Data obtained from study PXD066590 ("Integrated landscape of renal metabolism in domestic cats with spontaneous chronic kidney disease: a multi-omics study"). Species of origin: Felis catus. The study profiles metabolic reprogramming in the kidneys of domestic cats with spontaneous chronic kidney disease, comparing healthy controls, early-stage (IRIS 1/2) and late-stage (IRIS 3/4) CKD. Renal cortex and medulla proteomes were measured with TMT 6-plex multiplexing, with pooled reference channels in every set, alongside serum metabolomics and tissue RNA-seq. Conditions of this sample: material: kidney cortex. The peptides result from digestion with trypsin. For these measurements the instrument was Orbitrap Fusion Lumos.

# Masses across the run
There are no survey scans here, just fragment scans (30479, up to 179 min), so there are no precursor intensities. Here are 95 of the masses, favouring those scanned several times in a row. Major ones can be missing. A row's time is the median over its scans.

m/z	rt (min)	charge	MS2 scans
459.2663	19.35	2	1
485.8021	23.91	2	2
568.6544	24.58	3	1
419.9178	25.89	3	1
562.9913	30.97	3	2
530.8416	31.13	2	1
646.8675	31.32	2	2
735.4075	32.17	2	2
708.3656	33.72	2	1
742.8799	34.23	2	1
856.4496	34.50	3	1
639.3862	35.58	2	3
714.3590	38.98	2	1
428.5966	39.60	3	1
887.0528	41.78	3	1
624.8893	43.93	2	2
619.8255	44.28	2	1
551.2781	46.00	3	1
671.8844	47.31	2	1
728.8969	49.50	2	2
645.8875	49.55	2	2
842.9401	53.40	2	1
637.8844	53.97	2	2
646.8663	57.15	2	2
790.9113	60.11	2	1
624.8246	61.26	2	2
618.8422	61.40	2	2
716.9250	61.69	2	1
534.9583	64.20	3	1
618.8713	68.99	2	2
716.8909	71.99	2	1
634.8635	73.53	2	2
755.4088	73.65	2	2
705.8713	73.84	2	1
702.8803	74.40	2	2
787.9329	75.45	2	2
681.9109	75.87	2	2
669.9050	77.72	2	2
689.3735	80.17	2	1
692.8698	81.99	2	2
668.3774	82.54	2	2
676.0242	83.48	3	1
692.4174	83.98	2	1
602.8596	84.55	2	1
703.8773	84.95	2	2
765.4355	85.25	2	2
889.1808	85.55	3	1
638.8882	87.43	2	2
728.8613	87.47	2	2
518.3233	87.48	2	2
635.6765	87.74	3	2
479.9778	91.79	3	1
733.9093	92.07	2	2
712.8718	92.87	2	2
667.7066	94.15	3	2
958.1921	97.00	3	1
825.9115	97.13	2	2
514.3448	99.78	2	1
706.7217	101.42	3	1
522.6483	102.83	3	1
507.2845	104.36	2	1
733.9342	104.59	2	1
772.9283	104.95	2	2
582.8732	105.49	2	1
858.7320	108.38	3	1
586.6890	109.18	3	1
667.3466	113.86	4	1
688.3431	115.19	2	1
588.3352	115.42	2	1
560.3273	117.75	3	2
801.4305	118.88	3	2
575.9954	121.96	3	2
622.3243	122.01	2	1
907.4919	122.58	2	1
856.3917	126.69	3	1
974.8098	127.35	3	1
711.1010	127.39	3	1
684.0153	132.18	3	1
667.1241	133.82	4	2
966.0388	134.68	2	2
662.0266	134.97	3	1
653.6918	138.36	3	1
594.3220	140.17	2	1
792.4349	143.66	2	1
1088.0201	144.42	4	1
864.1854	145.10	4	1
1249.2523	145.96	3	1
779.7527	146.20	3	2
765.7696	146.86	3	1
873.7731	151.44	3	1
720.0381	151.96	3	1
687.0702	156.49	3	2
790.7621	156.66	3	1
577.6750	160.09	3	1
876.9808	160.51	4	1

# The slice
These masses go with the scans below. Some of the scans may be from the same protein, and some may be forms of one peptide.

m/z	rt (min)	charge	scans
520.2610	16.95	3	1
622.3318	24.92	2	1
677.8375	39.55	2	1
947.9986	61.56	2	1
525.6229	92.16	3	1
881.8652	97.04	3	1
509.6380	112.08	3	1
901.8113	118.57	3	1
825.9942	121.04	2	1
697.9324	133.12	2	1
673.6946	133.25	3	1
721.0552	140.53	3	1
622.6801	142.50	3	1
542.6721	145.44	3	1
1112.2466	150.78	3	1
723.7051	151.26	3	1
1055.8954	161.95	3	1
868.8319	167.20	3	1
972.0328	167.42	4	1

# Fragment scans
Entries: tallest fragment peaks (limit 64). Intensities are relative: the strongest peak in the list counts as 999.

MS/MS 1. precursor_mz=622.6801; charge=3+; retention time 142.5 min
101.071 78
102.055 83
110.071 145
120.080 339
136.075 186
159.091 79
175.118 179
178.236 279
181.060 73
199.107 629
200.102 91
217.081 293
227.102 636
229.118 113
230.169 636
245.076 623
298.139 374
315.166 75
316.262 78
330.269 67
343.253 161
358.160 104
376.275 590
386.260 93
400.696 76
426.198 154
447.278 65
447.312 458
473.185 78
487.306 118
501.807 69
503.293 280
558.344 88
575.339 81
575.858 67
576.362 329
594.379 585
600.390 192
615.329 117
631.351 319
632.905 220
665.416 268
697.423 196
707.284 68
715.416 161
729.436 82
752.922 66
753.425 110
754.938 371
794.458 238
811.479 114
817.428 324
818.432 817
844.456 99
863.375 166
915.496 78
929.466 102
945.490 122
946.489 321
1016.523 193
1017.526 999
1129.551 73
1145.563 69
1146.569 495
Proposed peptide: DELDELK[TMT6plex]EAFAK[TMT6plex] - 0.99
Source protein: Plastin-3 (PLS3, A0ABI7VY50)
Matched peaks:
101.071 78 ?
102.055 83 Imm-E
110.071 145 ?
120.080 339 Imm-F
136.075 186 ?
159.091 79 ?
175.118 179 ?
178.236 279 ?
181.060 73 ?
199.107 629 ?
200.102 91 ?
217.081 293 a(2)
227.102 636 ?
229.118 113 ?
230.169 636 intact tag
245.076 623 b(2)
298.139 374 ?
315.166 75 ?
316.262 78 ?
330.269 67 ?
343.253 161 ?
358.160 104 b(3)
376.275 590 y(1)
386.260 93 ?
400.696 76 ?
426.198 154 ?
447.278 65 ?
447.312 458 y(2)
473.185 78 b(4)
487.306 118 ?
501.807 69 ?
503.293 280 ?
558.344 88 internal-K[TMT6plex]EA
575.339 81 ?
575.858 67 ?
576.362 329 y(6)++
594.379 585 y(3)
600.390 192 internal-ELK[TMT6plex]
615.329 117 ?
631.351 319 ?
632.905 220 y(7)++
665.416 268 y(4)
697.423 196 y(8)++
707.284 68 ?
715.416 161 internal-DELK[TMT6plex]
729.436 82 internal-ELK[TMT6plex]E
752.922 66 ?
753.425 110 ?
754.938 371 y(9)++
794.458 238 y(5)
811.479 114 y(10)++
817.428 324 ?
818.432 817 ?
844.456 99 ?
863.375 166 ?
915.496 78 ?
929.466 102 ?
945.490 122 ?
946.489 321 ?
1016.523 193 ?
1017.526 999 ?
1129.551 73 ?
1145.563 69 ?
1146.569 495 ?

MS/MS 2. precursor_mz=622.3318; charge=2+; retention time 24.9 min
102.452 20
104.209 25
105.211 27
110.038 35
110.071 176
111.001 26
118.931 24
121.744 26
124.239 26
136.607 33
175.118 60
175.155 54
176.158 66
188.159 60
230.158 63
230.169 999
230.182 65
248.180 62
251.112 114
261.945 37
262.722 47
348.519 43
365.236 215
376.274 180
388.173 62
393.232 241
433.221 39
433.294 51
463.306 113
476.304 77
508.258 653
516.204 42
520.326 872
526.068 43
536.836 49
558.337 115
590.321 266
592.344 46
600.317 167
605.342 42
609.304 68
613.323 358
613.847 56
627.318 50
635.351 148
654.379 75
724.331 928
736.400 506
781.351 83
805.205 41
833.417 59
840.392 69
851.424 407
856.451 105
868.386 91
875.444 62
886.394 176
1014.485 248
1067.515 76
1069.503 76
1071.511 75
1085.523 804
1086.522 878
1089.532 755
Proposed peptide: [TMT6plex]-YDTDGSK[TMT6plex] - 0.99
Source protein: Actin related protein 3 (ACTR3, A0ABI7YWM1)
Matched peaks:
102.452 20 ?
104.209 25 ?
105.211 27 ?
110.038 35 ?
110.071 176 ?
111.001 26 ?
118.931 24 ?
121.744 26 ?
124.239 26 ?
136.607 33 ?
175.118 60 ?
175.155 54 ?
176.158 66 ?
188.159 60 ?
230.158 63 ?
230.169 999 intact tag
230.182 65 ?
248.180 62 ?
251.112 114 ?
261.945 37 ?
262.722 47 ?
348.519 43 ?
365.236 215 a(1)
376.274 180 y(1)
388.173 62 ?
393.232 241 b(1)
433.221 39 ?
433.294 51 ?
463.306 113 y(2)
476.304 77 ?
508.258 653 b(2)
516.204 42 ?
520.326 872 y(3)
526.068 43 ?
536.836 49 ?
558.337 115 ?
590.321 266 ?
592.344 46 ?
600.317 167 ?
605.342 42 ?
609.304 68 b(3)
613.323 358 parent-H2O++
613.847 56 ?
627.318 50 ?
635.351 148 y(4)
654.379 75 ?
724.331 928 b(4)
736.400 506 y(5)
781.351 83 b(5)
805.205 41 ?
833.417 59 y(6)-H2O
840.392 69 a(6)
851.424 407 y(6)
856.451 105 ?
868.386 91 b(6)
875.444 62 ?
886.394 176 ?
1014.485 248 ?
1067.515 76 ?
1069.503 76 ?
1071.511 75 ?
1085.523 804 ?
1086.522 878 ?
1089.532 755 ?

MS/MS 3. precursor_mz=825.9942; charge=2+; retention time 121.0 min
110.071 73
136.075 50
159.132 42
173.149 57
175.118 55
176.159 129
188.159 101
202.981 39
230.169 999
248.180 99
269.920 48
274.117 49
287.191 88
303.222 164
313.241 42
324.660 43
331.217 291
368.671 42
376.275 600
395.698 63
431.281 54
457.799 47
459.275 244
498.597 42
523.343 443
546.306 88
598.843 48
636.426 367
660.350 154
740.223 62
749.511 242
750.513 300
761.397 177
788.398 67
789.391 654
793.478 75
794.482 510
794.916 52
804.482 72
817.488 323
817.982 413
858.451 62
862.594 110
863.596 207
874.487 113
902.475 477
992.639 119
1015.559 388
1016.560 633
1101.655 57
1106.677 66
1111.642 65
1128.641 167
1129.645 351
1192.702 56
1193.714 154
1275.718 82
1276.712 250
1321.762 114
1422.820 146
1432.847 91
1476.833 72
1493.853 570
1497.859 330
Proposed peptide: [TMT6plex]-TQSNEILLFK[TMT6plex] - 0.99
Source protein: Pentraxin family member (CRP, A0ABI7XJI2)
Matched peaks:
110.071 73 ?
136.075 50 ?
159.132 42 ?
173.149 57 ?
175.118 55 ?
176.159 129 ?
188.159 101 ?
202.981 39 ?
230.169 999 intact tag
248.180 99 ?
269.920 48 ?
274.117 49 ?
287.191 88 ?
303.222 164 a(1)
313.241 42 ?
324.660 43 ?
331.217 291 b(1)
368.671 42 ?
376.275 600 y(1)
395.698 63 ?
431.281 54 a(2)
457.799 47 ?
459.275 244 b(2)
498.597 42 ?
523.343 443 y(2)
546.306 88 b(3)
598.843 48 ?
636.426 367 y(3)
660.350 154 b(4)
740.223 62 ?
749.511 242 y(4)
750.513 300 ?
761.397 177 a(5)
788.398 67 ?
789.391 654 b(5)
793.478 75 ?
794.482 510 ?
794.916 52 ?
804.482 72 ?
817.488 323 ?
817.982 413 ?
858.451 62 ?
862.594 110 y(5)
863.596 207 ?
874.487 113 ?
902.475 477 b(6)
992.639 119 ?
1015.559 388 b(7)
1016.560 633 ?
1101.655 57 ?
1106.677 66 ?
1111.642 65 ?
1128.641 167 b(8)
1129.645 351 ?
1192.702 56 y(8)
1193.714 154 ?
1275.718 82 b(9)
1276.712 250 ?
1321.762 114 ?
1422.820 146 ?
1432.847 91 ?
1476.833 72 ?
1493.853 570 ?
1497.859 330 ?

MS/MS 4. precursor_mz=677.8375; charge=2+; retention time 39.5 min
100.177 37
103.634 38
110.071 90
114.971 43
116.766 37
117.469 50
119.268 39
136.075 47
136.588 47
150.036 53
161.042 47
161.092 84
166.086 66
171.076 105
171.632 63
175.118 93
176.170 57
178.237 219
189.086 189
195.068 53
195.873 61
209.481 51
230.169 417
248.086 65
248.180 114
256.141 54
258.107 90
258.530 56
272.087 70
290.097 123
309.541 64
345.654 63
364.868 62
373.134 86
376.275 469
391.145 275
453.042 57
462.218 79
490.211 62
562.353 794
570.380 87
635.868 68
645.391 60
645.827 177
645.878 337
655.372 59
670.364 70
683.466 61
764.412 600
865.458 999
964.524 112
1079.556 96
Proposed peptide: TSSDVTSDWK[TMT6plex] - 0.99
Source protein: NADH-ubiquinone oxidoreductase 75 kDa subunit, mitochondrial (NDUFS1, A0ABI7ZB33)
Matched peaks:
100.177 37 ?
103.634 38 ?
110.071 90 ?
114.971 43 ?
116.766 37 ?
117.469 50 ?
119.268 39 ?
136.075 47 ?
136.588 47 ?
150.036 53 ?
161.042 47 ?
161.092 84 a(2)
166.086 66 ?
171.076 105 b(2)-H2O
171.632 63 ?
175.118 93 ?
176.170 57 ?
178.237 219 ?
189.086 189 b(2)
195.068 53 ?
195.873 61 ?
209.481 51 ?
230.169 417 intact tag
248.086 65 ?
248.180 114 ?
256.141 54 ?
258.107 90 b(3)-H2O
258.530 56 ?
272.087 70 internal-SSD-H2O
290.097 123 internal-SSD
309.541 64 ?
345.654 63 ?
364.868 62 ?
373.134 86 b(4)-H2O
376.275 469 y(1)
391.145 275 b(4)
453.042 57 ?
462.218 79 a(5)
490.211 62 b(5)
562.353 794 y(2)
570.380 87 ?
635.868 68 ?
645.391 60 ?
645.827 177 ?
645.878 337 ?
655.372 59 ?
670.364 70 ?
683.466 61 ?
764.412 600 y(4)
865.458 999 y(5)
964.524 112 y(6)
1079.556 96 y(7)

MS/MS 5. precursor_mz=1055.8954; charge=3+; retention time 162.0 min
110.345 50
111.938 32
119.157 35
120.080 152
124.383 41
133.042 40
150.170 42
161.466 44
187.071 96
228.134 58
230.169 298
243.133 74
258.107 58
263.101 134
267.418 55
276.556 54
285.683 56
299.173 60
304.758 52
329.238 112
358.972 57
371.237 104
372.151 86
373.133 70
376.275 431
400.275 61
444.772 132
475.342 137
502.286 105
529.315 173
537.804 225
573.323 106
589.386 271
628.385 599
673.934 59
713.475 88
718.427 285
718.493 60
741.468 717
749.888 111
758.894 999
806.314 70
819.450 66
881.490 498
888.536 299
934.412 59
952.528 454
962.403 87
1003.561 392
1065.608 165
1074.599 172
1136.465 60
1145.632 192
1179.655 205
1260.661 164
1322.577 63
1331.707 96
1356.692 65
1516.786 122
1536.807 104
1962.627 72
Proposed peptide: [TMT6plex]-VAEVLFDAADANAIEEVNLAYENVK[TMT6plex] - 0.99
Source protein: AAA+ ATPase domain-containing protein (DYNC1H1, A0ABI7XU61)
Matched peaks:
110.345 50 ?
111.938 32 ?
119.157 35 ?
120.080 152 Imm-F
124.383 41 ?
133.042 40 ?
150.170 42 ?
161.466 44 ?
187.071 96 internal-DA
228.134 58 internal-NL
230.169 298 intact tag
243.133 74 internal-IE
258.107 58 internal-DAA
263.101 134 internal-FD
267.418 55 ?
276.556 54 ?
285.683 56 ?
299.173 60 internal-NAI
304.758 52 ?
329.238 112 b(1)
358.972 57 ?
371.237 104 ?
372.151 86 internal-ADAN
373.133 70 internal-DAAD
376.275 431 y(1)
400.275 61 b(2)
444.772 132 ?
475.342 137 y(2)
502.286 105 ?
529.315 173 b(3)
537.804 225 ?
573.323 106 ?
589.386 271 y(3)
628.385 599 b(4)
673.934 59 ?
713.475 88 a(5)
718.427 285 y(4)
718.493 60 ?
741.468 717 b(5)
749.888 111 ?
758.894 999 ?
806.314 70 ?
819.450 66 ?
881.490 498 y(5)
888.536 299 b(6)
934.412 59 ?
952.528 454 y(6)
962.403 87 ?
1003.561 392 b(7)
1065.608 165 y(7)
1074.599 172 b(8)
1136.465 60 ?
1145.632 192 b(9)
1179.655 205 y(8)
1260.661 164 b(10)
1322.577 63 ?
1331.707 96 b(11)
1356.692 65 ?
1516.786 122 b(13)
1536.807 104 y(11)
1962.627 72 ?

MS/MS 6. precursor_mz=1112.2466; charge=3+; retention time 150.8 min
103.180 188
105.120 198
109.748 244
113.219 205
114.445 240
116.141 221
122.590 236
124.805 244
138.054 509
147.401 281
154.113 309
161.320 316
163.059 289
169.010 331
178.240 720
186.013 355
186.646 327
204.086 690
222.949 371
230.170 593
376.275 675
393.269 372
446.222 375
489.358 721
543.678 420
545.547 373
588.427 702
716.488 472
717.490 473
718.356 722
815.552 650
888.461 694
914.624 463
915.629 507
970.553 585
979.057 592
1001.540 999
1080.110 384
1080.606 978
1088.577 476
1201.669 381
Proposed peptide: [TMT6plex]-GQDSTLGLSLNESMPAEC[Carbamidomethyl]DSVVVQVLK[TMT6plex] - 0.90
Source protein: fatty acid amide hydrolase (FAAH, A0ABI8A8D0)
Matched peaks:
103.180 188 ?
105.120 198 ?
109.748 244 ?
113.219 205 ?
114.445 240 ?
116.141 221 ?
122.590 236 ?
124.805 244 ?
138.054 509 ?
147.401 281 ?
154.113 309 ?
161.320 316 ?
163.059 289 ?
169.010 331 ?
178.240 720 ?
186.013 355 ?
186.646 327 ?
204.086 690 ?
222.949 371 ?
230.170 593 intact tag
376.275 675 y(1)
393.269 372 ?
446.222 375 ?
489.358 721 y(2)
543.678 420 ?
545.547 373 ?
588.427 702 y(3)
716.488 472 y(4)
717.490 473 ?
718.356 722 b(5)
815.552 650 y(5)
888.461 694 b(7)
914.624 463 y(6)
915.629 507 y(6) M+1
970.553 585 ?
979.057 592 ?
1001.540 999 b(8)
1080.110 384 ?
1080.606 978 ?
1088.577 476 b(9)
1201.669 381 b(10)

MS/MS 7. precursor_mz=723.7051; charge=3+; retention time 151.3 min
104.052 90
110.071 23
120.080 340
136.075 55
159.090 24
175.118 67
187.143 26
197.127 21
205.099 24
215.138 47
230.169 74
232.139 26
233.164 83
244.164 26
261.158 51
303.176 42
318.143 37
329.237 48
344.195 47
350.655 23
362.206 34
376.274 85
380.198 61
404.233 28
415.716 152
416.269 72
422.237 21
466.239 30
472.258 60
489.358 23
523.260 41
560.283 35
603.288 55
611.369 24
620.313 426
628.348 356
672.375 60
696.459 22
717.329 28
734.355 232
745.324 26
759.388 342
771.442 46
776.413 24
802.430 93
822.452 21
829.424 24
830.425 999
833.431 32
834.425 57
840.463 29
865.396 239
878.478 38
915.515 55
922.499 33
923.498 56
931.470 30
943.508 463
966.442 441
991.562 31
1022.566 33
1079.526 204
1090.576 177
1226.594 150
Proposed peptide: [TMT6plex]-VSPDMAIFITMNPGYAGR - 0.99
Source protein: AAA+ ATPase domain-containing protein (DYNC1H1, A0ABI7XU61)
Matched peaks:
104.052 90 Imm-M
110.071 23 ?
120.080 340 Imm-F
136.075 55 Imm-Y
159.090 24 ?
175.118 67 y(1)
187.143 26 internal-IT-CO
197.127 21 internal-IT-H2O
205.099 24 ?
215.138 47 internal-IT
230.169 74 intact tag
232.139 26 y(2)
233.164 83 internal-IF-CO
244.164 26 ?
261.158 51 internal-IF
303.176 42 y(3)
318.143 37 internal-PGY
329.237 48 b(1)
344.195 47 internal-FIT-H2O
350.655 23 ?
362.206 34 internal-FIT
376.274 85 ?
380.198 61 ?
404.233 28 ?
415.716 152 ?
416.269 72 b(2)
422.237 21 ?
466.239 30 y(4)
472.258 60 ?
489.358 23 ?
523.260 41 y(5)
560.283 35 ?
603.288 55 y(6)-NH3
611.369 24 ?
620.313 426 y(6)
628.348 356 b(4)
672.375 60 ?
696.459 22 ?
717.329 28 y(7)-NH3
734.355 232 y(7)
745.324 26 ?
759.388 342 b(5)
771.442 46 ?
776.413 24 ?
802.430 93 a(6)
822.452 21 ?
829.424 24 ?
830.425 999 b(6)
833.431 32 ?
834.425 57 ?
840.463 29 ?
865.396 239 y(8)
878.478 38 ?
915.515 55 a(7)
922.499 33 ?
923.498 56 ?
931.470 30 ?
943.508 463 b(7)
966.442 441 y(9)
991.562 31 ?
1022.566 33 ?
1079.526 204 y(10)
1090.576 177 b(8)
1226.594 150 y(11)

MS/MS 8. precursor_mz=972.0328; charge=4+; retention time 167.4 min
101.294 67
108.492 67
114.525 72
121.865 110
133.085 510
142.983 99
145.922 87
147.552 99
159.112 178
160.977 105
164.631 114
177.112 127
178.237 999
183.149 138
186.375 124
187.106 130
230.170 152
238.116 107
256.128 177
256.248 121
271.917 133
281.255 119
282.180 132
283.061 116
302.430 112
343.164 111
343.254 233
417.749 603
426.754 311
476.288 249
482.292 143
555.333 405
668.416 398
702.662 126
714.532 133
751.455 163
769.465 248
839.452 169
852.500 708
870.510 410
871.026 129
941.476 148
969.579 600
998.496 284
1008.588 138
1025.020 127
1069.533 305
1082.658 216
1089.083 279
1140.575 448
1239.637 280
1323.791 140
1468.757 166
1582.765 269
Proposed peptide: [TMT6plex]-LPDLTTVISVDDPLPGTLLLDEVVAAGSTEQHLAR - 0.90
Source protein: Medium-chain acyl-CoA ligase ACSF2, mitochondrial (ACSF2, A0ABI8ACU1)
Matched peaks:
101.294 67 ?
108.492 67 ?
114.525 72 ?
121.865 110 ?
133.085 510 ?
142.983 99 ?
145.922 87 ?
147.552 99 ?
159.112 178 internal-SV-CO
160.977 105 ?
164.631 114 ?
177.112 127 ?
178.237 999 ?
183.149 138 ?
186.375 124 ?
187.106 130 internal-SV
230.170 152 intact tag
238.116 107 internal-PGT-H2O
256.128 177 internal-PGT
256.248 121 ?
271.917 133 ?
281.255 119 ?
282.180 132 ?
283.061 116 ?
302.430 112 ?
343.164 111 ?
343.254 233 b(1)
417.749 603 ?
426.754 311 ?
476.288 249 ?
482.292 143 internal-PGTLL
555.333 405 b(3)
668.416 398 b(4)
702.662 126 ?
714.532 133 ?
751.455 163 b(5)-H2O
769.465 248 b(5)
839.452 169 ?
852.500 708 b(6)-H2O
870.510 410 b(6)
871.026 129 ?
941.476 148 y(8)
969.579 600 b(7)
998.496 284 y(9)
1008.588 138 ?
1025.020 127 ?
1069.533 305 y(10)
1082.658 216 b(8)
1089.083 279 y(21)++
1140.575 448 y(11)
1239.637 280 y(12)
1323.791 140 ?
1468.757 166 ?
1582.765 269 y(15)

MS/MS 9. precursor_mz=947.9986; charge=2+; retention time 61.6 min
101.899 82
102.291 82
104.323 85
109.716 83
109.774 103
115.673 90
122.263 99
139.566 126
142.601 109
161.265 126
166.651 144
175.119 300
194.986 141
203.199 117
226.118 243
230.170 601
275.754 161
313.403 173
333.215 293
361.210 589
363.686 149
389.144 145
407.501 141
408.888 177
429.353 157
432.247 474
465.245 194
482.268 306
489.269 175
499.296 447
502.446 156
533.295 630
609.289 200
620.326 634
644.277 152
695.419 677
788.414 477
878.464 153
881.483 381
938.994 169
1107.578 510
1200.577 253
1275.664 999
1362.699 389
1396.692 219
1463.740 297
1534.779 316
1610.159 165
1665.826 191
Proposed peptide: [TMT6plex]-MATSPAPEGEPVPQVR - 0.99
Source protein: Apoptosis inducing factor mitochondria associated 1 (AIFM1, A0ABI7W2A8)
Matched peaks:
101.899 82 ?
102.291 82 ?
104.323 85 ?
109.716 83 ?
109.774 103 ?
115.673 90 ?
122.263 99 ?
139.566 126 ?
142.601 109 ?
161.265 126 ?
166.651 144 ?
175.119 300 y(1)
194.986 141 ?
203.199 117 ?
226.118 243 internal-PQ
230.170 601 intact tag
275.754 161 ?
313.403 173 ?
333.215 293 a(1)
361.210 589 b(1)
363.686 149 ?
389.144 145 ?
407.501 141 ?
408.888 177 ?
429.353 157 ?
432.247 474 b(2)
465.245 194 ?
482.268 306 y(4)-NH3
489.269 175 ?
499.296 447 y(4)
502.446 156 ?
533.295 630 b(3)
609.289 200 internal-PEGEPV
620.326 634 b(4)
644.277 152 ?
695.419 677 y(6)
788.414 477 b(6)
878.464 153 ?
881.483 381 y(8)
938.994 169 parent-H2O++
1107.578 510 y(10)
1200.577 253 b(10)
1275.664 999 y(12)
1362.699 389 y(13)
1396.692 219 b(12)
1463.740 297 y(14)
1534.779 316 y(15)
1610.159 165 ?
1665.826 191 ?

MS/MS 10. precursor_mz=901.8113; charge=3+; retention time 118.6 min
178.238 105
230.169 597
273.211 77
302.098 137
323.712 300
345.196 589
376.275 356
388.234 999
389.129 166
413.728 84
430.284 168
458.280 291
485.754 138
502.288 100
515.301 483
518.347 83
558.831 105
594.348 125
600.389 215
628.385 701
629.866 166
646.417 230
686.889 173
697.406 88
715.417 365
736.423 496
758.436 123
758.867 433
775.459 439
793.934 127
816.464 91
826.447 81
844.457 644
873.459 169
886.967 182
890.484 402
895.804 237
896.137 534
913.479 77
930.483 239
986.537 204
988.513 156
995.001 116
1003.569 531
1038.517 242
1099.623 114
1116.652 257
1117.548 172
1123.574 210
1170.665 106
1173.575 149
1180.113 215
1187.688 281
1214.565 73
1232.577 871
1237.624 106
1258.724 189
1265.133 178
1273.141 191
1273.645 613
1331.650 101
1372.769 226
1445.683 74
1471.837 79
Proposed peptide: [TMT6plex]-DLGLSESGEDVNAAILDEGGRK[TMT6plex] - 0.99
Source protein: Protein disulfide-isomerase (PDIA4, A0ABI8A4T8)
Matched peaks:
178.238 105 ?
230.169 597 intact tag
273.211 77 ?
302.098 137 internal-GED
323.712 300 y(4)++
345.196 589 b(1)
376.275 356 y(1)
388.234 999 y(5)++
389.129 166 internal-SGED
413.728 84 ?
430.284 168 a(2)
458.280 291 b(2)
485.754 138 ?
502.288 100 y(7)++
515.301 483 b(3)
518.347 83 ?
558.831 105 y(8)++
594.348 125 y(9)++
600.389 215 a(4)
628.385 701 b(4)
629.866 166 y(10)++
646.417 230 y(4)
686.889 173 y(11)++
697.406 88 b(5)-H2O
715.417 365 b(5)
736.423 496 y(12)++
758.436 123 y(5)-NH3
758.867 433 ?
775.459 439 y(5)
793.934 127 y(13)++
816.464 91 a(6)
826.447 81 b(6)-H2O
844.457 644 b(6)
873.459 169 y(6)-NH3
886.967 182 y(15)++
890.484 402 y(6)
895.804 237 parent-H2O+++
896.137 534 parent-NH3+++
913.479 77 b(7)-H2O
930.483 239 y(16)++
986.537 204 y(7)-NH3
988.513 156 b(8)
995.001 116 y(17)++
1003.569 531 y(7)
1038.517 242 y(18)++
1099.623 114 y(8)-NH3
1116.652 257 y(8)
1117.548 172 b(9)
1123.574 210 y(20)++
1170.665 106 y(9)-NH3
1173.575 149 ?
1180.113 215 y(21)++
1187.688 281 y(9)
1214.565 73 b(10)-H2O
1232.577 871 b(10)
1237.624 106 ?
1258.724 189 y(10)
1265.133 178 ?
1273.141 191 ?
1273.645 613 ?
1331.650 101 b(11)
1372.769 226 y(11)
1445.683 74 b(12)
1471.837 79 y(12)

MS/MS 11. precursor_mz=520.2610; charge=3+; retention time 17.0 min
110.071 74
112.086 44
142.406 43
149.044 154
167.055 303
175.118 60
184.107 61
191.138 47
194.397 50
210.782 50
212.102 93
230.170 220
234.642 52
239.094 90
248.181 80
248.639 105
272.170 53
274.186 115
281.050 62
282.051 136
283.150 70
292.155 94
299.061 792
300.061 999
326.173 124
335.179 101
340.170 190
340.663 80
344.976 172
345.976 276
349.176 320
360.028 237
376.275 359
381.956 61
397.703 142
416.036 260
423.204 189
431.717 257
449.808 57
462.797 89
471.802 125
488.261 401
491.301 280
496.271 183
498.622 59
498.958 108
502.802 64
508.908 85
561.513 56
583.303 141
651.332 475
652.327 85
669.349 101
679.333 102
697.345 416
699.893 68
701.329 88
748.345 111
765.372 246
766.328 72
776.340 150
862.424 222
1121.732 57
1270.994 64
Proposed peptide: [TMT6plex]-EHSNPNC[Carbamidomethyl]DK[TMT6plex] - 0.99
Source protein: AAA+ ATPase domain-containing protein (DYNC1H1, A0ABI7XU61)
Matched peaks:
110.071 74 Imm-H
112.086 44 ?
142.406 43 ?
149.044 154 ?
167.055 303 ?
175.118 60 ?
184.107 61 ?
191.138 47 ?
194.397 50 ?
210.782 50 ?
212.102 93 ?
230.170 220 intact tag
234.642 52 ?
239.094 90 ?
248.181 80 ?
248.639 105 b(2)++
272.170 53 ?
274.186 115 ?
281.050 62 ?
282.051 136 ?
283.150 70 b(3)-H2O++
292.155 94 b(3)++
299.061 792 ?
300.061 999 ?
326.173 124 y(3)++
335.179 101 ?
340.170 190 b(4)-H2O++
340.663 80 b(4)-NH3++
344.976 172 ?
345.976 276 ?
349.176 320 b(4)++
360.028 237 ?
376.275 359 y(1)
381.956 61 ?
397.703 142 b(5)++
416.036 260 ?
423.204 189 y(5)-NH3++
431.717 257 y(5)++
449.808 57 ?
462.797 89 ?
471.802 125 ?
488.261 401 ?
491.301 280 y(2)
496.271 183 b(2)
498.622 59 ?
498.958 108 ?
502.802 64 ?
508.908 85 ?
561.513 56 ?
583.303 141 b(3)
651.332 475 y(3)
652.327 85 ?
669.349 101 a(4)
679.333 102 b(4)-H2O
697.345 416 b(4)
699.893 68 ?
701.329 88 ?
748.345 111 y(4)-NH3
765.372 246 y(4)
766.328 72 ?
776.340 150 ?
862.424 222 y(5)
1121.732 57 ?
1270.994 64 ?

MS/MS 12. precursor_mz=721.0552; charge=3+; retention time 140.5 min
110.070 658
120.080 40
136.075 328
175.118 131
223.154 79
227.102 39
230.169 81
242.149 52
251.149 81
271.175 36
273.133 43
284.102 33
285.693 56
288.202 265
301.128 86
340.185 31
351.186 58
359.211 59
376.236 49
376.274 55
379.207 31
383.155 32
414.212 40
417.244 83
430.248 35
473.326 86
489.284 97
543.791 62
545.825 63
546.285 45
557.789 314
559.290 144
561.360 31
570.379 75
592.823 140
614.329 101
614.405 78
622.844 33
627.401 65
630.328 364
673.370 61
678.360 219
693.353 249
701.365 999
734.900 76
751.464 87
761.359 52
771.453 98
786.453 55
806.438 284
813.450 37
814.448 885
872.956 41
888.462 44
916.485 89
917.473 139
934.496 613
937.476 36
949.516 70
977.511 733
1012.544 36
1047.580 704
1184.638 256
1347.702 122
Proposed peptide: [TMT6plex]-AFLDRVDHRQFEIER as its M+1 isotope - 0.95
Source protein: Craniofacial development protein 1 (CFDP1, A0ABI7VZS2)
Matched peaks:
110.070 658 Imm-H
120.080 40 Imm-F
136.075 328 ?
175.118 131 y(1)
223.154 79 ?
227.102 39 ?
230.169 81 intact tag
242.149 52 ?
251.149 81 ?
271.175 36 ?
273.133 43 ?
284.102 33 ?
285.693 56 ?
288.202 265 ?
301.128 86 ?
340.185 31 ?
351.186 58 ?
359.211 59 ?
376.236 49 ?
376.274 55 ?
379.207 31 ?
383.155 32 ?
414.212 40 ?
417.244 83 y(3)
430.248 35 ?
473.326 86 ?
489.284 97 ?
543.791 62 ?
545.825 63 ?
546.285 45 y(4)
557.789 314 y(8)++
559.290 144 ?
561.360 31 b(3)
570.379 75 ?
592.823 140 ?
614.329 101 ?
614.405 78 ?
622.844 33 ?
627.401 65 ?
630.328 364 ?
673.370 61 ?
678.360 219 ?
693.353 249 y(5)
701.365 999 ?
734.900 76 ?
751.464 87 ?
761.359 52 ?
771.453 98 ?
786.453 55 ?
806.438 284 ?
813.450 37 ?
814.448 885 ?
872.956 41 ?
888.462 44 ?
916.485 89 ?
917.473 139 ?
934.496 613 ?
937.476 36 ?
949.516 70 ?
977.511 733 y(7)
1012.544 36 ?
1047.580 704 ?
1184.638 256 ?
1347.702 122 ?

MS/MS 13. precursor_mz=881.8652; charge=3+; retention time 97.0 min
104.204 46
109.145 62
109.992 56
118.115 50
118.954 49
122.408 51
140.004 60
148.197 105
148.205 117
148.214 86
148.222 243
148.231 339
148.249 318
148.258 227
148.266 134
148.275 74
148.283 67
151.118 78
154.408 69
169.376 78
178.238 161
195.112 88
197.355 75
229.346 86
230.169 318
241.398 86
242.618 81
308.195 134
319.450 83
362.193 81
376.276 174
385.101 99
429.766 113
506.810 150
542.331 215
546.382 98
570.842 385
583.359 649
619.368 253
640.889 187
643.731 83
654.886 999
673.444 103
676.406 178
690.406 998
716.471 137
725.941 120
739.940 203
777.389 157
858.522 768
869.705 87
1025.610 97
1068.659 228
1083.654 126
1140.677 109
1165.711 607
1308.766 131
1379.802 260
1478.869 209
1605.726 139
Proposed peptide: [TMT6plex]-EK[TMT6plex]PQAAGPAAVPPLPAGSGLK[TMT6plex] - 0.99
Source protein: Craniofacial development protein 1 (CFDP1, A0ABI7VZS2)
Matched peaks:
104.204 46 ?
109.145 62 ?
109.992 56 ?
118.115 50 ?
118.954 49 ?
122.408 51 ?
140.004 60 ?
148.197 105 ?
148.205 117 ?
148.214 86 ?
148.222 243 ?
148.231 339 ?
148.249 318 ?
148.258 227 ?
148.266 134 ?
148.275 74 ?
148.283 67 ?
151.118 78 ?
154.408 69 ?
169.376 78 ?
178.238 161 ?
195.112 88 internal-PP
197.355 75 ?
229.346 86 ?
230.169 318 intact tag
241.398 86 ?
242.618 81 ?
308.195 134 internal-PPL
319.450 83 ?
362.193 81 ?
376.276 174 y(1)
385.101 99 ?
429.766 113 y(7)++
506.810 150 b(5)++
542.331 215 b(6)++
546.382 98 y(3)
570.842 385 b(7)++
583.359 649 y(10)++
619.368 253 b(8)++
640.889 187 ?
643.731 83 ?
654.886 999 b(9)++
673.444 103 ?
676.406 178 ?
690.406 998 b(10)++
716.471 137 b(2)
725.941 120 ?
739.940 203 b(11)++
777.389 157 ?
858.522 768 y(7)
869.705 87 ?
1025.610 97 ?
1068.659 228 y(9)
1083.654 126 b(6)
1140.677 109 b(7)
1165.711 607 y(10)
1308.766 131 b(9)
1379.802 260 b(10)
1478.869 209 b(11)
1605.726 139 ?

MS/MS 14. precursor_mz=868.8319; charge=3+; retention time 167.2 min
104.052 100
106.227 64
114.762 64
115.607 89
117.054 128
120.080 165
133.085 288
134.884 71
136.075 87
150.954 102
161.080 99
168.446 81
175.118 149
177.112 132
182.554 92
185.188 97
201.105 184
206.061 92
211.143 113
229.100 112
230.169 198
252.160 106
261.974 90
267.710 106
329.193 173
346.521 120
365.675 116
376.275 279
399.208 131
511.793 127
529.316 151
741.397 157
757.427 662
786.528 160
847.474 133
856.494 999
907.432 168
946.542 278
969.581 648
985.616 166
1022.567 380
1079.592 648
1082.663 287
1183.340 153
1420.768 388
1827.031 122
Proposed peptide: [TMT6plex]-ALDLDVLLTPMLGPALNLNAPGR as its M+1 isotope - 0.99
Source protein: fatty acid amide hydrolase (FAAH, A0ABI8A8D0)
Matched peaks:
104.052 100 Imm-M
106.227 64 ?
114.762 64 ?
115.607 89 ?
117.054 128 ?
120.080 165 ?
133.085 288 ?
134.884 71 ?
136.075 87 ?
150.954 102 ?
161.080 99 ?
168.446 81 ?
175.118 149 y(1)
177.112 132 ?
182.554 92 ?
185.188 97 ?
201.105 184 internal-PM-CO
206.061 92 ?
211.143 113 ?
229.100 112 internal-PM
230.169 198 intact tag
252.160 106 ?
261.974 90 ?
267.710 106 ?
329.193 173 y(3)
346.521 120 ?
365.675 116 ?
376.275 279 ?
399.208 131 internal-PMLG
511.793 127 y(10)++
529.316 151 b(3)
741.397 157 y(7)
757.427 662 b(5)
786.528 160 ?
847.474 133 ?
856.494 999 b(6)
907.432 168 ?
946.542 278 ?
969.581 648 b(7)
985.616 166 ?
1022.567 380 y(10)
1079.592 648 y(11)
1082.663 287 b(8)
1183.340 153 ?
1420.768 388 y(14)
1827.031 122 ?

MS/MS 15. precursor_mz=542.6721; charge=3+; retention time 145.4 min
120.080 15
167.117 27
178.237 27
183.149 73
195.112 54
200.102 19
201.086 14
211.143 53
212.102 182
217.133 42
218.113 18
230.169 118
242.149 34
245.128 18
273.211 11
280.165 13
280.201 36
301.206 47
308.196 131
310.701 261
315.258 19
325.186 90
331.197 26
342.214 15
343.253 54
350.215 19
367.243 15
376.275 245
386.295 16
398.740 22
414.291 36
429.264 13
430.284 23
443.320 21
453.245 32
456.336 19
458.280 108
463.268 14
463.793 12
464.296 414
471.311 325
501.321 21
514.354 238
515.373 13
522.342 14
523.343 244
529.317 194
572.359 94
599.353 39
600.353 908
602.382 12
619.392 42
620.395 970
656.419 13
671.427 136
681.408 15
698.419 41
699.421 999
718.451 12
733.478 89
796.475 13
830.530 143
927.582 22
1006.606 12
Proposed peptide: [TMT6plex]-LDAAVPPLPFK[TMT6plex] - 0.99
Source protein: fatty acid amide hydrolase (FAAH, A0ABI8A8D0)
Matched peaks:
120.080 15 Imm-F
167.117 27 internal-PP-CO
178.237 27 ?
183.149 73 internal-PL-CO
195.112 54 internal-PP
200.102 19 ?
201.086 14 ?
211.143 53 internal-PL
212.102 182 ?
217.133 42 internal-PF-CO
218.113 18 ?
230.169 118 intact tag
242.149 34 internal-AAV
245.128 18 internal-PF
273.211 11 ?
280.165 13 ?
280.201 36 ?
301.206 47 ?
308.196 131 internal-PPL
310.701 261 y(3)++
315.258 19 a(1)
325.186 90 ?
331.197 26 ?
342.214 15 ?
343.253 54 b(1)
350.215 19 ?
367.243 15 y(4)++
376.275 245 y(1)
386.295 16 ?
398.740 22 ?
414.291 36 ?
429.264 13 ?
430.284 23 a(2)
443.320 21 ?
453.245 32 ?
456.336 19 ?
458.280 108 b(2)
463.268 14 ?
463.793 12 ?
464.296 414 y(6)++
471.311 325 ?
501.321 21 a(3)
514.354 238 ?
515.373 13 ?
522.342 14 ?
523.343 244 y(2)
529.317 194 b(3)
572.359 94 a(4)
599.353 39 ?
600.353 908 b(4)
602.382 12 y(3)-H2O
619.392 42 ?
620.395 970 y(3)
656.419 13 ?
671.427 136 a(5)
681.408 15 b(5)-H2O
698.419 41 ?
699.421 999 b(5)
718.451 12 ?
733.478 89 y(4)
796.475 13 b(6)
830.530 143 y(5)
927.582 22 y(6)
1006.606 12 b(8)

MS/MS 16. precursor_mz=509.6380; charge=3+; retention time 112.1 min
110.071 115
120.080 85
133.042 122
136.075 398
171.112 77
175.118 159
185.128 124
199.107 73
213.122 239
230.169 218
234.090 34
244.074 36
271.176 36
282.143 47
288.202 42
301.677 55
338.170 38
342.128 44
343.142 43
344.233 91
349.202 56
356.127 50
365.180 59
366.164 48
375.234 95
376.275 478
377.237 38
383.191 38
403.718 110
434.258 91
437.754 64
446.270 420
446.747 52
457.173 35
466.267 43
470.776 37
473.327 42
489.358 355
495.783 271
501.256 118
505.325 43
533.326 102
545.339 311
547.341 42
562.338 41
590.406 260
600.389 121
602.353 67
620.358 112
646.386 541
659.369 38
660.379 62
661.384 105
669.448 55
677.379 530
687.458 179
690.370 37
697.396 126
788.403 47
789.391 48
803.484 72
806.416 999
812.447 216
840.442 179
Proposed peptide: [TMT6plex]-FGVSGYPTIK[TMT6plex] - 0.99
Source protein: Protein disulfide-isomerase (PDIA4, A0ABI8A4T8)
Matched peaks:
110.071 115 ?
120.080 85 Imm-F
133.042 122 ?
136.075 398 Imm-Y
171.112 77 ?
175.118 159 ?
185.128 124 ?
199.107 73 ?
213.122 239 ?
230.169 218 intact tag
234.090 34 ?
244.074 36 ?
271.176 36 ?
282.143 47 ?
288.202 42 ?
301.677 55 ?
338.170 38 ?
342.128 44 ?
343.142 43 ?
344.233 91 y(4)++
349.202 56 ?
356.127 50 ?
365.180 59 ?
366.164 48 ?
375.234 95 ?
376.275 478 y(1)
377.237 38 b(1)
383.191 38 ?
403.718 110 ?
434.258 91 b(2)
437.754 64 ?
446.270 420 ?
446.747 52 ?
457.173 35 ?
466.267 43 ?
470.776 37 ?
473.327 42 ?
489.358 355 y(2)
495.783 271 ?
501.256 118 ?
505.325 43 ?
533.326 102 b(3)
545.339 311 ?
547.341 42 ?
562.338 41 ?
590.406 260 y(3)
600.389 121 ?
602.353 67 b(4)-H2O
620.358 112 b(4)
646.386 541 ?
659.369 38 b(5)-H2O
660.379 62 ?
661.384 105 ?
669.448 55 y(4)-H2O
677.379 530 b(5)
687.458 179 y(4)
690.370 37 ?
697.396 126 ?
788.403 47 ?
789.391 48 ?
803.484 72 ?
806.416 999 ?
812.447 216 a(6)
840.442 179 b(6)

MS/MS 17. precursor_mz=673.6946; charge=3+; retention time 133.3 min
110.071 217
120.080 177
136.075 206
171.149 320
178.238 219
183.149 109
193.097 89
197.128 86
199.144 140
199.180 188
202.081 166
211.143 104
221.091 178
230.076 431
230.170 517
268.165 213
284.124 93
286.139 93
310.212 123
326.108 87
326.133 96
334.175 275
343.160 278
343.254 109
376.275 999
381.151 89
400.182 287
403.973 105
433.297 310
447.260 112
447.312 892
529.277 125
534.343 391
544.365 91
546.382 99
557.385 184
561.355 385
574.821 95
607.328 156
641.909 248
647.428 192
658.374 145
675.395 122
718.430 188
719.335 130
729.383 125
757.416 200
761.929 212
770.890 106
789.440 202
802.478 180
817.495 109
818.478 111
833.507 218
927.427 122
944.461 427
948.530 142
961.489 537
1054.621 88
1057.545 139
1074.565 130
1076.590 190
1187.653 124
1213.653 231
Proposed peptide: NDLGVGYLLIGDNNNAK[TMT6plex] - 0.99
Source protein: Aspartate beta-hydroxylase (ASPH, A0ABI7WJA8)
Matched peaks:
110.071 217 ?
120.080 177 ?
136.075 206 Imm-Y
171.149 320 ?
178.238 219 ?
183.149 109 ?
193.097 89 internal-GY-CO
197.128 86 ?
199.144 140 ?
199.180 188 ?
202.081 166 a(2)
211.143 104 ?
221.091 178 internal-GY
230.076 431 b(2)
230.170 517 intact tag
268.165 213 ?
284.124 93 ?
286.139 93 internal-DLG
310.212 123 ?
326.108 87 ?
326.133 96 b(3)-NH3
334.175 275 internal-GYL
343.160 278 b(3)
343.254 109 ?
376.275 999 y(1)
381.151 89 ?
400.182 287 b(4)
403.973 105 ?
433.297 310 ?
447.260 112 internal-GYLL
447.312 892 y(2)
529.277 125 y(8)-NH3++
534.343 391 ?
544.365 91 ?
546.382 99 ?
557.385 184 ?
561.355 385 y(3)
574.821 95 ?
607.328 156 ?
641.909 248 ?
647.428 192 ?
658.374 145 y(4)-NH3
675.395 122 y(4)
718.430 188 ?
719.335 130 b(7)
729.383 125 ?
757.416 200 ?
761.929 212 ?
770.890 106 ?
789.440 202 y(5)
802.478 180 ?
817.495 109 ?
818.478 111 ?
833.507 218 ?
927.427 122 ?
944.461 427 y(7)-NH3
948.530 142 ?
961.489 537 y(7)
1054.621 88 ?
1057.545 139 y(8)-NH3
1074.565 130 y(8)
1076.590 190 ?
1187.653 124 y(9)
1213.653 231 ?

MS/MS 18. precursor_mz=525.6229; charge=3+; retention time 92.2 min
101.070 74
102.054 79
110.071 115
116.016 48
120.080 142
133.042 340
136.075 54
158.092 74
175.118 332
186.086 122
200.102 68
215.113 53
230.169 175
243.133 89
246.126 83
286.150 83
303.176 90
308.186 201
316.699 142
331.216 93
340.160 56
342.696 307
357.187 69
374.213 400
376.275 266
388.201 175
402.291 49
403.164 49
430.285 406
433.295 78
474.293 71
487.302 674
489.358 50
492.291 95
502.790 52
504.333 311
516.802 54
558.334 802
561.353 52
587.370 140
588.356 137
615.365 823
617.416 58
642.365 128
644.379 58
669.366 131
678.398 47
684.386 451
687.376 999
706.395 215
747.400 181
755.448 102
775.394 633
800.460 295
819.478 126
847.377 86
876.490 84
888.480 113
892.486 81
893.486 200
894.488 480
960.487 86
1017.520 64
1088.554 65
Proposed peptide: [TMT6plex]-TVGQC[Carbamidomethyl]LEAIAQR - 0.99
Source protein: Medium-chain acyl-CoA ligase ACSF2, mitochondrial (ACSF2, A0ABI8ACU1)
Matched peaks:
101.070 74 Imm-Q
102.054 79 Imm-E
110.071 115 ?
116.016 48 ?
120.080 142 ?
133.042 340 Imm-C(cam)
136.075 54 ?
158.092 74 y(1)-NH3
175.118 332 y(1)
186.086 122 internal-GQ
200.102 68 internal-AQ
215.113 53 ?
230.169 175 intact tag
243.133 89 internal-LE
246.126 83 ?
286.150 83 y(2)-NH3
303.176 90 y(2)
308.186 201 ?
316.699 142 ?
331.216 93 b(1)
340.160 56 ?
342.696 307 ?
357.187 69 y(3)-NH3
374.213 400 y(3)
376.275 266 ?
388.201 175 ?
402.291 49 a(2)
403.164 49 internal-C[Carbamidomethyl]LE
430.285 406 b(2)
433.295 78 ?
474.293 71 ?
487.302 674 b(3)
489.358 50 ?
492.291 95 ?
502.790 52 ?
504.333 311 ?
516.802 54 ?
558.334 802 y(5)
561.353 52 ?
587.370 140 a(4)
588.356 137 ?
615.365 823 b(4)
617.416 58 ?
642.365 128 ?
644.379 58 ?
669.366 131 y(6)-H2O
678.398 47 ?
684.386 451 ?
687.376 999 y(6)
706.395 215 ?
747.400 181 a(5)
755.448 102 ?
775.394 633 b(5)
800.460 295 y(7)
819.478 126 ?
847.377 86 ?
876.490 84 ?
888.480 113 b(6)
892.486 81 ?
893.486 200 ?
894.488 480 ?
960.487 86 y(8)
1017.520 64 b(7)
1088.554 65 b(8)

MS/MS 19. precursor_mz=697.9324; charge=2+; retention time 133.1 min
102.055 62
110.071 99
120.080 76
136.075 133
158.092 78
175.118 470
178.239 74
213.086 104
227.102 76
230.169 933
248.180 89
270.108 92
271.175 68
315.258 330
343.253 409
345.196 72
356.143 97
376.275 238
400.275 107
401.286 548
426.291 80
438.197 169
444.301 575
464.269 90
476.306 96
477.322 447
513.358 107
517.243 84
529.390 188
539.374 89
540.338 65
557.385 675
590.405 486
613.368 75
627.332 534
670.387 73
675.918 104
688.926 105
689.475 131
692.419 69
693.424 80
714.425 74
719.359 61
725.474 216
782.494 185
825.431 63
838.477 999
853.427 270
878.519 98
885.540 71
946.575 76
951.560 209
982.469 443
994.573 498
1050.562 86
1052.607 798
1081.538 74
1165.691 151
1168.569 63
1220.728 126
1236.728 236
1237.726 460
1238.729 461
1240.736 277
Proposed peptide: [TMT6plex]-ITLPAGPDILR - 0.99
Source protein: MARVEL domain-containing protein (MAL2, A0ABI7Y979)
Matched peaks:
102.055 62 ?
110.071 99 ?
120.080 76 ?
136.075 133 ?
158.092 78 y(1)-NH3
175.118 470 y(1)
178.239 74 ?
213.086 104 internal-PD
227.102 76 ?
230.169 933 intact tag
248.180 89 ?
270.108 92 internal-GPD
271.175 68 y(2)-NH3
315.258 330 a(1)
343.253 409 b(1)
345.196 72 ?
356.143 97 ?
376.275 238 ?
400.275 107 ?
401.286 548 y(3)
426.291 80 b(2)-H2O
438.197 169 internal-PAGPD
444.301 575 b(2)
464.269 90 ?
476.306 96 ?
477.322 447 ?
513.358 107 ?
517.243 84 ?
529.390 188 a(3)
539.374 89 b(3)-H2O
540.338 65 ?
557.385 675 b(3)
590.405 486 ?
613.368 75 y(5)
627.332 534 ?
670.387 73 y(6)
675.918 104 ?
688.926 105 parent-H2O++
689.475 131 ?
692.419 69 ?
693.424 80 ?
714.425 74 ?
719.359 61 ?
725.474 216 b(5)
782.494 185 b(6)
825.431 63 ?
838.477 999 y(8)
853.427 270 ?
878.519 98 ?
885.540 71 ?
946.575 76 ?
951.560 209 y(9)
982.469 443 ?
994.573 498 b(8)
1050.562 86 ?
1052.607 798 y(10)
1081.538 74 ?
1165.691 151 ?
1168.569 63 ?
1220.728 126 ?
1236.728 236 ?
1237.726 460 ?
1238.729 461 ?
1240.736 277 ?

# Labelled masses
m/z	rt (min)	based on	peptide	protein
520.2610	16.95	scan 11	[TMT6plex]-EHSNPNC[Carbamidomethyl]DK[TMT6plex]	DYNC1H1
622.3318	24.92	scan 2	[TMT6plex]-YDTDGSK[TMT6plex]	ACTR3
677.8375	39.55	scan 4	TSSDVTSDWK[TMT6plex]	NDUFS1
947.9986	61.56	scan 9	[TMT6plex]-MATSPAPEGEPVPQVR	AIFM1
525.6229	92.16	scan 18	[TMT6plex]-TVGQC[Carbamidomethyl]LEAIAQR	ACSF2
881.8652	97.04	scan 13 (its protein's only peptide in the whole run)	[TMT6plex]-EK[TMT6plex]PQAAGPAAVPPLPAGSGLK[TMT6plex]	CFDP1 (rests on one peptide)
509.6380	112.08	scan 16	[TMT6plex]-FGVSGYPTIK[TMT6plex]	PDIA4
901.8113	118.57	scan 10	[TMT6plex]-DLGLSESGEDVNAAILDEGGRK[TMT6plex]	PDIA4
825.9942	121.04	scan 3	[TMT6plex]-TQSNEILLFK[TMT6plex]	CRP
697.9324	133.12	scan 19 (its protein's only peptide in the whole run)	[TMT6plex]-ITLPAGPDILR	MAL2 (rests on one peptide)
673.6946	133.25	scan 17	NDLGVGYLLIGDNNNAK[TMT6plex]	ASPH
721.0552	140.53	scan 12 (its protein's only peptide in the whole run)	[TMT6plex]-AFLDRVDHRQFEIER as its M+1 isotope	CFDP1 (rests on one peptide)
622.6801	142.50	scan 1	DELDELK[TMT6plex]EAFAK[TMT6plex]	PLS3
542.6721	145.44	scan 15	[TMT6plex]-LDAAVPPLPFK[TMT6plex]	FAAH
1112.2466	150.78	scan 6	[TMT6plex]-GQDSTLGLSLNESMPAEC[Carbamidomethyl]DSVVVQVLK[TMT6plex]	FAAH
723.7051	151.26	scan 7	[TMT6plex]-VSPDMAIFITMNPGYAGR	DYNC1H1
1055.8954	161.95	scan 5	[TMT6plex]-VAEVLFDAADANAIEEVNLAYENVK[TMT6plex]	DYNC1H1
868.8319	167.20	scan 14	[TMT6plex]-ALDLDVLLTPMLGPALNLNAPGR as its M+1 isotope	FAAH
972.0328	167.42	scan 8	[TMT6plex]-LPDLTTVISVDDPLPGTLLLDEVVAAGSTEQHLAR	ACSF2

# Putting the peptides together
- Scans 5, 7 and 11: 3 peptides of AAA+ ATPase domain-containing protein (DYNC1H1, A0ABI7XU61). These scans cover residues 507-531, 1984-1992 and 2008-2025 of its 4447 residues.
- Scans 6, 14 and 15: 3 peptides of fatty acid amide hydrolase (FAAH, A0ABI8A8D0). These scans cover residues 234-260, 390-400 and 549-571 of its 664 residues.
- Scans 8 and 18: 2 peptides of Medium-chain acyl-CoA ligase ACSF2, mitochondrial (ACSF2, A0ABI8ACU1). These scans cover residues 73-84 and 210-244 of its 615 residues.
- Scans 10 and 16: 2 peptides of Protein disulfide-isomerase (PDIA4, A0ABI8A4T8). These scans cover residues 282-291 and 614-635 of its 795 residues.
- Scans 12 and 13: 2 peptides of Craniofacial development protein 1 (CFDP1, A0ABI7VZS2). These scans cover residues 199-219 and 289-303 of its 312 residues.